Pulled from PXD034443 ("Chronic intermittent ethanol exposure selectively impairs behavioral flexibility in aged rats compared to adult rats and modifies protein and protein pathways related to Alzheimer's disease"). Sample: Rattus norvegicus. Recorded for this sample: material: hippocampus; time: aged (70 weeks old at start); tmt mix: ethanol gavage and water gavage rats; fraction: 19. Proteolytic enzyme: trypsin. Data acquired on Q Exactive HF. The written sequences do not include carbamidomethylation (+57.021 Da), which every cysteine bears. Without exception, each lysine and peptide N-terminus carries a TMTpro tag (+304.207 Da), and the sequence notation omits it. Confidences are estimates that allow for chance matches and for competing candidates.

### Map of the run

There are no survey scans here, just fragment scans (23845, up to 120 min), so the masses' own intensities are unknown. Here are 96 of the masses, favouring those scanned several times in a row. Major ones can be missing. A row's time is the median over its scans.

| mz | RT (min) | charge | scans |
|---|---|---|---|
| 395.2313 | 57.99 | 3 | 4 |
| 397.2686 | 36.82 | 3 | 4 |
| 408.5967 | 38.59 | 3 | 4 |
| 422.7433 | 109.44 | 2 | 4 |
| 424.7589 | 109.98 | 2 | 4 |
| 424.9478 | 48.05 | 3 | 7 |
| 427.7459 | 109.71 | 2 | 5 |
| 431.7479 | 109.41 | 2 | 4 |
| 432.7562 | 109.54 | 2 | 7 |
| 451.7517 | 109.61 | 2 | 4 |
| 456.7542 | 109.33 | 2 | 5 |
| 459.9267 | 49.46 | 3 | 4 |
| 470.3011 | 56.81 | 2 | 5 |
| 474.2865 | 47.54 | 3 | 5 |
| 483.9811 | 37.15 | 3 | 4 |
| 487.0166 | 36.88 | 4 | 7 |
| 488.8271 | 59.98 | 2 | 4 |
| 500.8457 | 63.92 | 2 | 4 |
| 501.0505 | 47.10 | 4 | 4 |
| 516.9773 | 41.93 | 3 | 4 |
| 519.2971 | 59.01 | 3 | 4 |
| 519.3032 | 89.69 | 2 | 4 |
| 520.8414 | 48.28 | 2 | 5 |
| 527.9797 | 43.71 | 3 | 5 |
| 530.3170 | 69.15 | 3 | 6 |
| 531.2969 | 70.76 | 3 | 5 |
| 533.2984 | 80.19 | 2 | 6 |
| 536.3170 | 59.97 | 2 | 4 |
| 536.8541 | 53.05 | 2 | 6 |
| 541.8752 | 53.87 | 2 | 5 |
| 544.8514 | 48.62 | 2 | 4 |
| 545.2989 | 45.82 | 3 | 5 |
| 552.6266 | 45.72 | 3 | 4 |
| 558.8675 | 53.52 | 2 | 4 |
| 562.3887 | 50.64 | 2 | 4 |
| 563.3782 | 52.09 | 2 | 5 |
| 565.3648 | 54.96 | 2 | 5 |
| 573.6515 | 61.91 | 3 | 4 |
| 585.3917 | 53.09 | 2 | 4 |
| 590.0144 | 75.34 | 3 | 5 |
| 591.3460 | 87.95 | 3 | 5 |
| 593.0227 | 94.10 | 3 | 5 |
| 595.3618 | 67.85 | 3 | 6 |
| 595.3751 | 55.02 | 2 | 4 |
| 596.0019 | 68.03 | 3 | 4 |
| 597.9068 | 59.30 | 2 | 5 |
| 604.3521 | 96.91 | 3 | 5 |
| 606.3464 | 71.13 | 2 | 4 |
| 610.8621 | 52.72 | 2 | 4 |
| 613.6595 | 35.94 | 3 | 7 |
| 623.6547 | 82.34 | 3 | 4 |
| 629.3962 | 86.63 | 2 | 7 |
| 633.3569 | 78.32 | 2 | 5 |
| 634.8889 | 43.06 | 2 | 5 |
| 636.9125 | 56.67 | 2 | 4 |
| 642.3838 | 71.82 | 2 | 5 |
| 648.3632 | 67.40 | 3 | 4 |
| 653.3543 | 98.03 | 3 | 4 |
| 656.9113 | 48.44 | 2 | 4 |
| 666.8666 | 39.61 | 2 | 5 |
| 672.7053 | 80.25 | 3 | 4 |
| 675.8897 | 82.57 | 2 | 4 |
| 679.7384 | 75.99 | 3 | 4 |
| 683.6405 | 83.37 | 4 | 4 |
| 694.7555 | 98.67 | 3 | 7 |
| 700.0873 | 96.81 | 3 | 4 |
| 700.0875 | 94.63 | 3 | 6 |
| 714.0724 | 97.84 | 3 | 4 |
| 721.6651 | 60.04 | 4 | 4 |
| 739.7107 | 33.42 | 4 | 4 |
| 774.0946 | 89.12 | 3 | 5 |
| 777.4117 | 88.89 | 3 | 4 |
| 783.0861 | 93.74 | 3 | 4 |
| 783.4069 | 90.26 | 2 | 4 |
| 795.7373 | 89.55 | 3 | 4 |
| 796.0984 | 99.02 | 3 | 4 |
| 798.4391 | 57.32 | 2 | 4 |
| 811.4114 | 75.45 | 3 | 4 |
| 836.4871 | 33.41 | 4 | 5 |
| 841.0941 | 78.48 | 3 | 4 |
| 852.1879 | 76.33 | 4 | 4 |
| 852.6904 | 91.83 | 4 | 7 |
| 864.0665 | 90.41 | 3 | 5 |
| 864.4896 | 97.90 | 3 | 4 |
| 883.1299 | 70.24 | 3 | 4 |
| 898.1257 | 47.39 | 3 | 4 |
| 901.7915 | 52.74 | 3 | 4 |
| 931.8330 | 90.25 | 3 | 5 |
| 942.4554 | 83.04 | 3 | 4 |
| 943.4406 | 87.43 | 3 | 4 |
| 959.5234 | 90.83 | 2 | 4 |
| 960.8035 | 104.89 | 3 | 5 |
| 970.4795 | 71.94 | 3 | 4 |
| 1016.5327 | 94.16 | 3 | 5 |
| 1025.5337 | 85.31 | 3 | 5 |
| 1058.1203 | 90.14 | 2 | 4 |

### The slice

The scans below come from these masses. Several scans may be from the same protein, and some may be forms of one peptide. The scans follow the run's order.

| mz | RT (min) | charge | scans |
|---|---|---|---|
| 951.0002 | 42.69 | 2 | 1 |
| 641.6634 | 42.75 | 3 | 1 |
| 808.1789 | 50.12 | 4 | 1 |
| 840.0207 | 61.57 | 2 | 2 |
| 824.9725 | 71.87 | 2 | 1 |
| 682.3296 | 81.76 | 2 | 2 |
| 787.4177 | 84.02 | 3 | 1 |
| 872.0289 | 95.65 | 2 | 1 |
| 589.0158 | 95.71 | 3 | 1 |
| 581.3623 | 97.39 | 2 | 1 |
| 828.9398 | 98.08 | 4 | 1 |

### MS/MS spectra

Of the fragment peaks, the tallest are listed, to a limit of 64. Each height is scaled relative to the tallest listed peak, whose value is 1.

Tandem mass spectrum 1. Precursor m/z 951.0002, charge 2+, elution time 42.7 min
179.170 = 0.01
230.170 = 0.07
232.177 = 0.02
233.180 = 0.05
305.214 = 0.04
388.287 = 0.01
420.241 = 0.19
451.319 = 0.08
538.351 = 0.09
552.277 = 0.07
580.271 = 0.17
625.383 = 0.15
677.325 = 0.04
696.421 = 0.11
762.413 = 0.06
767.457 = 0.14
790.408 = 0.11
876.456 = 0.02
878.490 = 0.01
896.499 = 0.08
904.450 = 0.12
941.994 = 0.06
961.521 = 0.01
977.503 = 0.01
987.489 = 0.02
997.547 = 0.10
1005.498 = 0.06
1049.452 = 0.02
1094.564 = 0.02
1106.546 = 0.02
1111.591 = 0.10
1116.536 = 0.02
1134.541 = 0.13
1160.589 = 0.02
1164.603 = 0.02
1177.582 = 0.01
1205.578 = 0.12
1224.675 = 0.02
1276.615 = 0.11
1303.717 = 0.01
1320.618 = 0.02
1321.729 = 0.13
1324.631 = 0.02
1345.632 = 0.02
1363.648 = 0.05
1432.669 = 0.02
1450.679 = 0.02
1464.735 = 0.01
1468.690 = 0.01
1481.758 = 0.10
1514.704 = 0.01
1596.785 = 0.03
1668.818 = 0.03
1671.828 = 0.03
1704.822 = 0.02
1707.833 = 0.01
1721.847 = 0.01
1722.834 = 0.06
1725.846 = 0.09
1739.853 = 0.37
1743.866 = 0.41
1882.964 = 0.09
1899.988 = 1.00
Assignment: DCPLNTEAASSK [0.99]
Explained peaks:
* 305.214 = tag ion
* 420.241 = b1
* 451.319 = y1
* 538.351 = y2
* 552.277 = a2
* 580.271 = b2
* 625.383 = y3
* 677.325 = b3
* 696.421 = y4
* 762.413 = a4
* 767.457 = y5
* 790.408 = b4
* 876.456 = a5
* 878.490 = y6-18
* 896.499 = y6
* 904.450 = b5
* 941.994 = prec-18(2+)
* 977.503 = a6
* 987.489 = b6-18
* 997.547 = y7
* 1005.498 = b6
* 1094.564 = y8-17
* 1106.546 = a7
* 1111.591 = y8
* 1116.536 = b7-18
* 1134.541 = b7
* 1177.582 = a8
* 1205.578 = b8
* 1224.675 = y9
* 1276.615 = b9
* 1303.717 = y10-18
* 1321.729 = y10
* 1345.632 = b10-18
* 1363.648 = b10
* 1432.669 = b11-18
* 1450.679 = b11
* 1464.735 = y11-17
* 1481.758 = y11

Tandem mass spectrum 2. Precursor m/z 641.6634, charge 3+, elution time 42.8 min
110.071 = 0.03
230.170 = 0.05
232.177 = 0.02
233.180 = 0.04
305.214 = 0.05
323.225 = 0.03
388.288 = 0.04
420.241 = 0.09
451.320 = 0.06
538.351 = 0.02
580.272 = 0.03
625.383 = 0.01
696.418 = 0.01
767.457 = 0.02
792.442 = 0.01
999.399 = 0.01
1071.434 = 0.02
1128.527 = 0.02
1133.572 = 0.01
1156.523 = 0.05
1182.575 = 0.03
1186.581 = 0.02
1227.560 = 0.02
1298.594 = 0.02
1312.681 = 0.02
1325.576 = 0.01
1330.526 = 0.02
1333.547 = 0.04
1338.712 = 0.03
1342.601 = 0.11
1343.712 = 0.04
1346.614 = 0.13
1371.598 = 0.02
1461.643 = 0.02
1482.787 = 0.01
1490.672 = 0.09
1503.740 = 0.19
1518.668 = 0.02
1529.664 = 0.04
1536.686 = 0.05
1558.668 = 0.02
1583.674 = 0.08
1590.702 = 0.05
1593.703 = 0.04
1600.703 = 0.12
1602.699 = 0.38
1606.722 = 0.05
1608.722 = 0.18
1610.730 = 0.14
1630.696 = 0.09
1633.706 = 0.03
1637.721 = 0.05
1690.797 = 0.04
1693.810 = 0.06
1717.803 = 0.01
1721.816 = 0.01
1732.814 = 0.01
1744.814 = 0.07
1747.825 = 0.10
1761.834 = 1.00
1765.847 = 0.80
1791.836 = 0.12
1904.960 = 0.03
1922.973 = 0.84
Assignment: DCPLNTEAASSK plus a sodium ion in place of a proton (+21.982 Da), site not determined [0.40]
Explained peaks:
* 305.214 = tag ion
* 420.241 = b1
* 451.320 = y1
* 538.351 = y2
* 580.272 = b2
* 625.383 = y3
* 696.418 = y4
* 767.457 = y5
* 1128.527 = a7
* 1133.572 = y8
* 1156.523 = b7
* 1227.560 = b8
* 1298.594 = b9
* 1343.712 = y10
* 1503.740 = y11
* 1922.973 = prec

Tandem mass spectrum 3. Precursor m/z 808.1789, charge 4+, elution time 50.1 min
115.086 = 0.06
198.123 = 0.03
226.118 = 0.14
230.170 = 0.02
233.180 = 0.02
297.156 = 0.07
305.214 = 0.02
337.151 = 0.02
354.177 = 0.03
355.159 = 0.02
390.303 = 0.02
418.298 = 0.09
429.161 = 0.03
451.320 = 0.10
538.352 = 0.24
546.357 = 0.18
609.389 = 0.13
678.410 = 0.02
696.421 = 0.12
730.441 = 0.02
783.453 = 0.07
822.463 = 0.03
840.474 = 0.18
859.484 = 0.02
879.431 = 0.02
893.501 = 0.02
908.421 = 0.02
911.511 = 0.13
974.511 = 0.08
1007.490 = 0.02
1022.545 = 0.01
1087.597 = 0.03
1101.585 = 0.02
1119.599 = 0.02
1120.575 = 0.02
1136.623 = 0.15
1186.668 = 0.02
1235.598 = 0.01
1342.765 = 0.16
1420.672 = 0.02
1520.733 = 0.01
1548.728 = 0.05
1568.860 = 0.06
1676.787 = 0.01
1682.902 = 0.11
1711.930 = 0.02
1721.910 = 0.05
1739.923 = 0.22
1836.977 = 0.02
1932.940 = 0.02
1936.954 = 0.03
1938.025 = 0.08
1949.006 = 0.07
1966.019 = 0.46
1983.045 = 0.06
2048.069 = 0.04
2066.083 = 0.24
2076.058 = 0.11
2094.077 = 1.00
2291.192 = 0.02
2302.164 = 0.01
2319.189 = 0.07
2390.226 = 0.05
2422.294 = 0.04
Assignment: IQPSEDIVRPENGPEQPQAGSSASK [0.99]
Explained peaks:
* 198.123 = internal-QP-28
* 226.118 = internal-QP
* 297.156 = internal-PQA
* 305.214 = tag ion
* 337.151 = internal-PEQ-18
* 354.177 = internal-QPQ
* 355.159 = internal-PEQ
* 390.303 = a1
* 418.298 = b1
* 429.161 = internal-PSED
* 451.320 = y1
* 538.352 = y2
* 546.357 = b2
* 609.389 = y3
* 678.410 = y4-18
* 696.421 = y4
* 730.441 = b4
* 783.453 = y5
* 822.463 = y6-18
* 840.474 = y6
* 859.484 = b5
* 893.501 = y7-18
* 911.511 = y7
* 974.511 = b6
* 1022.545 = y8-17
* 1087.597 = b7
* 1119.599 = y9-17
* 1136.623 = y9
* 1186.668 = b8
* 1342.765 = b9
* 1568.860 = b11
* 1682.902 = b12
* 1711.930 = a13
* 1721.910 = b13-18
* 1739.923 = b13
* 1836.977 = b14
* 1938.025 = a15
* 1949.006 = b15-17
* 1966.019 = b15
* 2066.083 = a16
* 2076.058 = b16-18
* 2094.077 = b16
* 2291.192 = a18
* 2302.164 = b18-17
* 2319.189 = b18
* 2390.226 = b19

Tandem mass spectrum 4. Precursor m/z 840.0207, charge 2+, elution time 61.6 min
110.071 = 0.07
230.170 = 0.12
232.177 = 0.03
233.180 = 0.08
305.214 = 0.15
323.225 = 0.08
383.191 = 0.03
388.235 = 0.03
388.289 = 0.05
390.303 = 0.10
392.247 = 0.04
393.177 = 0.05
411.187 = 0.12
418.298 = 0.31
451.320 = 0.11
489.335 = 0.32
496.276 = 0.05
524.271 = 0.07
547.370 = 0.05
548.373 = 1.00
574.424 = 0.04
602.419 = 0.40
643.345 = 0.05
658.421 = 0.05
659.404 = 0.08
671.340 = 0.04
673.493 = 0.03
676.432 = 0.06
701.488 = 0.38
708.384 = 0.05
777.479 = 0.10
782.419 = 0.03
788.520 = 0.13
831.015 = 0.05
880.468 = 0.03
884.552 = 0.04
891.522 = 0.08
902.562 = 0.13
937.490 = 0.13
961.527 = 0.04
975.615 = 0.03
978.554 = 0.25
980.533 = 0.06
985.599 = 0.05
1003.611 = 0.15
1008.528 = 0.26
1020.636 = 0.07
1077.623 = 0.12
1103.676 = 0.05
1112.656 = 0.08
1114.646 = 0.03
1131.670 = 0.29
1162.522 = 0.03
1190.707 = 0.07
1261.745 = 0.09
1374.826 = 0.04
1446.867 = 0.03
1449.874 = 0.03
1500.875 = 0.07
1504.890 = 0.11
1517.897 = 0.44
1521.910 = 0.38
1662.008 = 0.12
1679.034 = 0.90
Assignment: LALVSNTQPK [0.99]
Explained peaks:
* 305.214 = tag ion
* 390.303 = a1
* 418.298 = b1
* 451.320 = y1
* 489.335 = b2
* 548.373 = y2
* 574.424 = a3
* 602.419 = b3
* 658.421 = y3-18
* 659.404 = y3-17
* 673.493 = a4
* 676.432 = y3
* 701.488 = b4
* 777.479 = y4
* 788.520 = b5
* 831.015 = prec-18(2+)
* 884.552 = b6-18
* 891.522 = y5
* 902.562 = b6
* 961.527 = y6-17
* 975.615 = a7
* 978.554 = y6
* 985.599 = b7-18
* 1003.611 = b7
* 1077.623 = y7
* 1103.676 = a8
* 1114.646 = b8-17
* 1131.670 = b8
* 1190.707 = y8
* 1261.745 = y9
* 1679.034 = prec

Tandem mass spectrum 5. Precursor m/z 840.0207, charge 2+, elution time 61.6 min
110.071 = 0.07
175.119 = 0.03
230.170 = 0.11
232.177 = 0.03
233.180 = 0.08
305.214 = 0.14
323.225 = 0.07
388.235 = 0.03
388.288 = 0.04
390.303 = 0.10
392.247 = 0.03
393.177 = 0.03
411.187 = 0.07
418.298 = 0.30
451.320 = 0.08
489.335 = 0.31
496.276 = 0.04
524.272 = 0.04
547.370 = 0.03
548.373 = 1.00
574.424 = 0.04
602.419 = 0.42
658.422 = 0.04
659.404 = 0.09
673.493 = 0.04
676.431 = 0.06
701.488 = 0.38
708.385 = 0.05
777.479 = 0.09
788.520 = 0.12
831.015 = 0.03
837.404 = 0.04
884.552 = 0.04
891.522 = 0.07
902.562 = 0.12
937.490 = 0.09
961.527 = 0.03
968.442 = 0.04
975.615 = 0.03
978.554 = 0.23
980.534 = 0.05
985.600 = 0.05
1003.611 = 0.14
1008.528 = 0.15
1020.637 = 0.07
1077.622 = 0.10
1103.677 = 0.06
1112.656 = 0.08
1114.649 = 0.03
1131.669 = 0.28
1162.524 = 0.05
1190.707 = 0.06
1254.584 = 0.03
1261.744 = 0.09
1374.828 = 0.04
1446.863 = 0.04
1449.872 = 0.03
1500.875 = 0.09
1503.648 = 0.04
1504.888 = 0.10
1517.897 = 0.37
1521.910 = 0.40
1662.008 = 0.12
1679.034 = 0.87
The same precursor as scan 4 and at about the same time. Recurring here: scan 4's y2, y3, y4, y5, y6, y7, y8 and y9.
Assignment: LALVSNTQPK [0.99]
Explained peaks:
* 305.214 = tag ion
* 390.303 = a1
* 418.298 = b1
* 451.320 = y1
* 489.335 = b2
* 548.373 = y2
* 574.424 = a3
* 602.419 = b3
* 658.422 = y3-18
* 659.404 = y3-17
* 673.493 = a4
* 676.431 = y3
* 701.488 = b4
* 777.479 = y4
* 788.520 = b5
* 831.015 = prec-18(2+)
* 884.552 = b6-18
* 891.522 = y5
* 902.562 = b6
* 961.527 = y6-17
* 975.615 = a7
* 978.554 = y6
* 985.600 = b7-18
* 1003.611 = b7
* 1077.622 = y7
* 1103.677 = a8
* 1114.649 = b8-17
* 1131.669 = b8
* 1190.707 = y8
* 1261.744 = y9
* 1679.034 = prec

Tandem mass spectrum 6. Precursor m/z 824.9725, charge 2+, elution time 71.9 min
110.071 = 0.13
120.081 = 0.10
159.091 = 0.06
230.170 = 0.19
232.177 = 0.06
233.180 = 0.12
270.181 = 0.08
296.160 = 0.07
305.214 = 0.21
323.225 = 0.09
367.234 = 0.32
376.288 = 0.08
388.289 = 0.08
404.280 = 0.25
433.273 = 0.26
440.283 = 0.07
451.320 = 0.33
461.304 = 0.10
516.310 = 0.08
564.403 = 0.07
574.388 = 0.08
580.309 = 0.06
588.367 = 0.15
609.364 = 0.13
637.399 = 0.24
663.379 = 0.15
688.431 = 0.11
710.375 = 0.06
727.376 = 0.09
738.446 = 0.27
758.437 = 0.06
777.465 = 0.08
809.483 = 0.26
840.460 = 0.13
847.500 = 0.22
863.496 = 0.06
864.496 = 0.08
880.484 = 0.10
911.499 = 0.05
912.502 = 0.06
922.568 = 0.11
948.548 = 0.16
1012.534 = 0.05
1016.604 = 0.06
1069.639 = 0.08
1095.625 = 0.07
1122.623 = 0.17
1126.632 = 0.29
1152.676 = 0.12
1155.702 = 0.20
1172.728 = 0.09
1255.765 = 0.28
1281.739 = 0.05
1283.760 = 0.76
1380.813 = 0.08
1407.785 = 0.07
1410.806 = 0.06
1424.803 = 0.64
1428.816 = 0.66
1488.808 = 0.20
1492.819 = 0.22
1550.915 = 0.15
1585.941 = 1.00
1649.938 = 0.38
Assignment: QM[Oxidation]FLATWK [0.99]
Explained peaks:
* 120.081 = imm. F
* 159.091 = imm. W
* 305.214 = tag ion
* 433.273 = b1
* 451.320 = y1
* 516.310 = b2-64
* 580.309 = b2
* 637.399 = y2
* 663.379 = b3-64
* 727.376 = b3
* 738.446 = y3
* 809.483 = y4
* 840.460 = b4
* 847.500 = b5-64
* 911.499 = b5
* 922.568 = y5
* 948.548 = b6-64
* 1069.639 = y6
* 1152.676 = y7-64

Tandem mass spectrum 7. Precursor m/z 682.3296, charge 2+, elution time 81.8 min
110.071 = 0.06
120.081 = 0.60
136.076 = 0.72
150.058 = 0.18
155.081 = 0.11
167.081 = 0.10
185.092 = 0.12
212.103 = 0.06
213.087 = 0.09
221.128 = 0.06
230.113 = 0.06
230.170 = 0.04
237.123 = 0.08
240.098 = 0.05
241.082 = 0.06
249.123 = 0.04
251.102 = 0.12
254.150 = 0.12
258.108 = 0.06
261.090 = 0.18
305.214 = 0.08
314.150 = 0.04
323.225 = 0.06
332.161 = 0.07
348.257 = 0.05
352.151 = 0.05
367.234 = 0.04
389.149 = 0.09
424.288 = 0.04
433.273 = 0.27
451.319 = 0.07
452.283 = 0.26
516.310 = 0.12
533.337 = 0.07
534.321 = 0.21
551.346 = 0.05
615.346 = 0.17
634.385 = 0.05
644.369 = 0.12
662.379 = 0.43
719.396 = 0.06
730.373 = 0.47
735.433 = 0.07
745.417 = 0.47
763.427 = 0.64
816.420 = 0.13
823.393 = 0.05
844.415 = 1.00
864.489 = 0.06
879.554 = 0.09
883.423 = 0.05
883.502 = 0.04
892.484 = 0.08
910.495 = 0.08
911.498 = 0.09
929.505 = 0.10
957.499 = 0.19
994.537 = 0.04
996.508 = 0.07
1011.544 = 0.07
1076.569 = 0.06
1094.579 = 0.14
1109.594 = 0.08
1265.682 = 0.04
Assignment: FYDNIQEM [0.98]
Explained peaks:
* 120.081 = imm. F
* 136.076 = imm. Y
* 150.058 = y1
* 230.113 = internal-QE-28
* 240.098 = internal-QE-18
* 258.108 = internal-QE
* 261.090 = y2-18
* 305.214 = tag ion
* 389.149 = y3-18
* 424.288 = a1
* 452.283 = b1
* 615.346 = b2
* 730.373 = b3
* 816.420 = a4
* 844.415 = b4
* 929.505 = a5
* 957.499 = b5

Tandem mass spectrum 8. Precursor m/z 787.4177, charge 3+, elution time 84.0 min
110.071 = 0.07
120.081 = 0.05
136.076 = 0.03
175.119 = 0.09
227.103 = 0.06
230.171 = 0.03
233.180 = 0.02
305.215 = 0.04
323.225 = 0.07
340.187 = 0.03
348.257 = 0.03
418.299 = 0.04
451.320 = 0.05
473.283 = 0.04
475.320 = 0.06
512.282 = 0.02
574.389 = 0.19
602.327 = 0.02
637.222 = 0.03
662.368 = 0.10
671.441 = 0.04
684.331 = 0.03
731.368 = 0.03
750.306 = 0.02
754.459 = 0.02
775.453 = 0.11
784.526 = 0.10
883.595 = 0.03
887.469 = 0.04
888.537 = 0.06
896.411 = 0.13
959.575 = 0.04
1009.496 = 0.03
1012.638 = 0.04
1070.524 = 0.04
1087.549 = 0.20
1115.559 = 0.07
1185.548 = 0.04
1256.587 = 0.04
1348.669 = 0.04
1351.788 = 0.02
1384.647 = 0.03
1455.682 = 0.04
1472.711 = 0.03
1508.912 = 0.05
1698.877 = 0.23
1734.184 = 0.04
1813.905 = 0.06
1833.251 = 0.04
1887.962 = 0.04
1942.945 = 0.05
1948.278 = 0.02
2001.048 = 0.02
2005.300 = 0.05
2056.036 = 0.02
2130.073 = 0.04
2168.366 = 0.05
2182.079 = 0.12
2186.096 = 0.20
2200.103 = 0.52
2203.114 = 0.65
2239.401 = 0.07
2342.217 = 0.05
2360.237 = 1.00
Assignment: LEDLLAQADAEREELANR [0.99]
Explained peaks:
* 175.119 = y1
* 305.215 = tag ion
* 418.299 = b1
* 473.283 = y4
* 602.327 = y5
* 662.368 = b3
* 731.368 = y6
* 775.453 = b4
* 887.469 = y7
* 888.537 = b5
* 959.575 = b6
* 1070.524 = y9-17
* 1087.549 = y9
* 1185.548 = y10-17
* 1256.587 = y11-17
* 1384.647 = y12-17
* 1455.682 = y13-17
* 1472.711 = y13
* 1698.877 = y15
* 1813.905 = y16
* 1887.962 = b14
* 1942.945 = y17
* 2001.048 = b15
* 2360.237 = prec

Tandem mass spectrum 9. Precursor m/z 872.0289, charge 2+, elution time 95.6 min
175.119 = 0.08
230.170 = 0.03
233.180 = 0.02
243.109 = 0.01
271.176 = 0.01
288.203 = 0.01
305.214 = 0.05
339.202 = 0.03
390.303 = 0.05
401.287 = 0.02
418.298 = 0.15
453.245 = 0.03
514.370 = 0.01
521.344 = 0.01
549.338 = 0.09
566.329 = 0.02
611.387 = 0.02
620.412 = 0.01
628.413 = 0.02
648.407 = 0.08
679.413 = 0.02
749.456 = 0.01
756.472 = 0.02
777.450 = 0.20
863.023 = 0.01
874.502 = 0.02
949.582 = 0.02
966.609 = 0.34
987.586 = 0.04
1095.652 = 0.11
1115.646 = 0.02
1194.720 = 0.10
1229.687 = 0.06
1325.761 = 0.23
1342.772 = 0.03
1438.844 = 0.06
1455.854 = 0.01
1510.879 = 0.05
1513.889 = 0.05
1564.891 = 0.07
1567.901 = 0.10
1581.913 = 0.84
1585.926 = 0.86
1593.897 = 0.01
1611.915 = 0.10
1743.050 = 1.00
Assignment: LMVEPLQNILIR [0.99]
Explained peaks:
* 175.119 = y1
* 271.176 = y2-17
* 288.203 = y2
* 305.214 = tag ion
* 339.202 = internal-PLQ
* 390.303 = a1
* 401.287 = y3
* 418.298 = b1
* 453.245 = internal-PLQN
* 514.370 = y4
* 521.344 = a2
* 549.338 = b2
* 566.329 = internal-PLQNI
* 611.387 = y5-17
* 620.412 = a3
* 628.413 = y5
* 648.407 = b3
* 679.413 = internal-PLQNIL
* 749.456 = a4
* 756.472 = y6
* 777.450 = b4
* 863.023 = prec-18(2+)
* 874.502 = b5
* 949.582 = y8-17
* 966.609 = y8
* 987.586 = b6
* 1095.652 = y9
* 1115.646 = b7
* 1194.720 = y10
* 1229.687 = b8
* 1325.761 = y11
* 1342.772 = b9
* 1455.854 = b10
* 1743.050 = prec

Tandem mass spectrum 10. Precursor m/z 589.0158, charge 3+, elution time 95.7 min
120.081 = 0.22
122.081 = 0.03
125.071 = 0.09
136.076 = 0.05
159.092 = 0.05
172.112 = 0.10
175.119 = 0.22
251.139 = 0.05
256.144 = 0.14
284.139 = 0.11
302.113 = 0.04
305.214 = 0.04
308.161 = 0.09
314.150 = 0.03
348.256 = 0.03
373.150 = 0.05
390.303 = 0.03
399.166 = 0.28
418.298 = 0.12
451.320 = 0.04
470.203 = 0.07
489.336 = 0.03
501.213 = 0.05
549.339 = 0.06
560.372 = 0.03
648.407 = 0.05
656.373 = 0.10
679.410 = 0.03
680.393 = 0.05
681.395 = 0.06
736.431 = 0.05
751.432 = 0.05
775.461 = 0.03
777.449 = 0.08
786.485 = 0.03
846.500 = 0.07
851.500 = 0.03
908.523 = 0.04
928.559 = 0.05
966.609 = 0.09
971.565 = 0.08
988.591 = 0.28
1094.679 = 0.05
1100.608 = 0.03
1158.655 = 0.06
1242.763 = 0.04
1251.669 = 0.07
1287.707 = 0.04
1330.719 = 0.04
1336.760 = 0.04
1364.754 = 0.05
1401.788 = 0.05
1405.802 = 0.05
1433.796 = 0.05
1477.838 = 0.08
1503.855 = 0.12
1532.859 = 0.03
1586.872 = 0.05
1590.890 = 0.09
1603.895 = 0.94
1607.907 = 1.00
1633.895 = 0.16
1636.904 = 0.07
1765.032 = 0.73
Assignment: LMVEPLQNILIR plus a sodium ion in place of a proton (+21.982 Da), site not determined [0.40]
Explained peaks:
* 175.119 = y1
* 305.214 = tag ion
* 390.303 = a1
* 418.298 = b1
* 549.339 = b2
* 648.407 = b3
* 966.609 = y8
* 1100.608 = y9-17
* 1251.669 = b8
* 1330.719 = y11-17
* 1336.760 = a9
* 1364.754 = b9
* 1477.838 = b10
* 1765.032 = prec

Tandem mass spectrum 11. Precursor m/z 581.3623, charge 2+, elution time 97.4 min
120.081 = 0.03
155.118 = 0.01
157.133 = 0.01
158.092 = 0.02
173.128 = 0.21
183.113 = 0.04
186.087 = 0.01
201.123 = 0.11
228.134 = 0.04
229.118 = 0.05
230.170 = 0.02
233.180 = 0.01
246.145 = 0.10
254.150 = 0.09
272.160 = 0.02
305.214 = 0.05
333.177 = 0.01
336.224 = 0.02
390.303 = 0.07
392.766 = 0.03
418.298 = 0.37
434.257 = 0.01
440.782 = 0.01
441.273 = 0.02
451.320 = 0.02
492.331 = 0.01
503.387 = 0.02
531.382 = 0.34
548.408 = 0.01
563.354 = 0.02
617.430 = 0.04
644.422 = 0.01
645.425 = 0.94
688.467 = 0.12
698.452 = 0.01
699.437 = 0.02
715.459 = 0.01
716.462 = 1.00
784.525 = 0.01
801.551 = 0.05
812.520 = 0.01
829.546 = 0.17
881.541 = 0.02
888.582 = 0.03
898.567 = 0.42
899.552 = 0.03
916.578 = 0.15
Assignment: LLNALSLN [0.99]
Explained peaks:
* 158.092 = internal-NA-28
* 173.128 = internal-LS-28
* 183.113 = internal-LS-18
* 186.087 = internal-NA
* 201.123 = internal-LS
* 228.134 = y2-18
* 229.118 = y2-17
* 246.145 = y2
* 254.150 = internal-ALS-18
* 272.160 = internal-ALS
* 305.214 = tag ion
* 333.177 = y3
* 390.303 = a1
* 418.298 = b1
* 503.387 = a2
* 531.382 = b2
* 617.430 = a3
* 645.425 = b3
* 688.467 = a4
* 698.452 = b4-18
* 699.437 = b4-17
* 716.462 = b4
* 801.551 = a5
* 812.520 = b5-17
* 829.546 = b5
* 888.582 = a6
* 898.567 = b6-18
* 899.552 = b6-17
* 916.578 = b6

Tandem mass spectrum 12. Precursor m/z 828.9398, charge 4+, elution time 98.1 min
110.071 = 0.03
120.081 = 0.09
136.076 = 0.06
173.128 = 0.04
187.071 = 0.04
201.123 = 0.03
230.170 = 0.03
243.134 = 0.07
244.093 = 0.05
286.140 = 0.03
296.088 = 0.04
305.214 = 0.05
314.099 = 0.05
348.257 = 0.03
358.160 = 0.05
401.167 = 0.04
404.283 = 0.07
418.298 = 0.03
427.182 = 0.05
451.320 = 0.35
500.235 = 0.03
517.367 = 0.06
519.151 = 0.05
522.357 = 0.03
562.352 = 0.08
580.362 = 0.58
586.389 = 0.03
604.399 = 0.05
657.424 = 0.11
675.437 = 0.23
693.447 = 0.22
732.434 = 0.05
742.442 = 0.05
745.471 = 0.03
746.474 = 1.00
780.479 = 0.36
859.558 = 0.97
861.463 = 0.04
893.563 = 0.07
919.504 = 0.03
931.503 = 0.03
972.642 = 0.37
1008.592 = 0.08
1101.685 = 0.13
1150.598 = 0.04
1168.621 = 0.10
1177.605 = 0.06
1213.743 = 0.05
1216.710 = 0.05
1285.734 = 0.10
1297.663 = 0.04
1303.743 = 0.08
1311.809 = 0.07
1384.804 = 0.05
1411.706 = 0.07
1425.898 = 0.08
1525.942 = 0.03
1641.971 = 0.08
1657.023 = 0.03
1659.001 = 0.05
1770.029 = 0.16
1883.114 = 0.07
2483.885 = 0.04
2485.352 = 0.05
Assignment: VISAALLEDSVGEVDVNECDLSIEK [0.99]
Explained peaks:
* 173.128 = internal-IS-28
* 187.071 = internal-GE
* 201.123 = internal-IS
* 243.134 = internal-LE
* 244.093 = internal-NE
* 286.140 = internal-VGE
* 305.214 = tag ion
* 358.160 = internal-LED
* 401.167 = internal-GEVD
* 404.283 = b1
* 451.320 = y1
* 517.367 = b2
* 519.151 = internal-NECD
* 562.352 = y2-18
* 580.362 = y2
* 586.389 = b3-18
* 604.399 = b3
* 657.424 = b4-18
* 675.437 = b4
* 693.447 = y3
* 746.474 = b5
* 780.479 = y4
* 859.558 = b6
* 893.563 = y5
* 972.642 = b7
* 1008.592 = y6
* 1101.685 = b8
* 1168.621 = y7
* 1216.710 = b9
* 1285.734 = b10-18
* 1297.663 = y8
* 1303.743 = b10
* 1384.804 = b11-18
* 1411.706 = y9

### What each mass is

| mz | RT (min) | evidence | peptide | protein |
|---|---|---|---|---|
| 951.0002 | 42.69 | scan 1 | DCPLNTEAASSK | Ap1b1 |
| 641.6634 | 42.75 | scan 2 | DCPLNTEAASSK with a sodium ion in place of a proton (+21.982 Da) (unlocalised) (only a guess) | Ap1b1, if the peptide is right |
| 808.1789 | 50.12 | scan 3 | IQPSEDIVRPENGPEQPQAGSSASK | Slc6a1 |
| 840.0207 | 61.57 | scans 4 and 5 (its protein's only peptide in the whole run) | LALVSNTQPK | Skic3 (rests on one peptide) |
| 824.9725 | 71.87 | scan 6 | QM[Oxidation]FLATWK | Ap1b1 |
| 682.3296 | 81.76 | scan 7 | FYDNIQEM | Slc6a1 |
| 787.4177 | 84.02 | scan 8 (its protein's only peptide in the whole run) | LEDLLAQADAEREELANR | Crocc2 (rests on one peptide) |
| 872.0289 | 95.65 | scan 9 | LMVEPLQNILIR | Cul2 |
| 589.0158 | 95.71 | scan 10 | LMVEPLQNILIR and a sodium ion in place of a proton (+21.982 Da), position not fixed by the fragments (only a guess) | Cul2, if the peptide is right |
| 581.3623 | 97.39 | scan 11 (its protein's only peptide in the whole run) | LLNALSLN | Hibch (rests on one peptide) |
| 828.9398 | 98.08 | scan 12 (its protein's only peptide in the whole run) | VISAALLEDSVGEVDVNECDLSIEK | Camsap1 (rests on one peptide) |

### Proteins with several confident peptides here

- Scans 1 and 6: 2 peptides of AP-1 complex subunit beta-1 (Ap1b1, P52303). These scans cover residues 847-854 and 868-879 of its 949 residues. Scan 2 may belong here too.
- Scans 3 and 7: 2 peptides of Sodium- and chloride-dependent GABA transporter 1 (Slc6a1, P23978). These scans cover residues 480-487 and 571-595 of its 599 residues.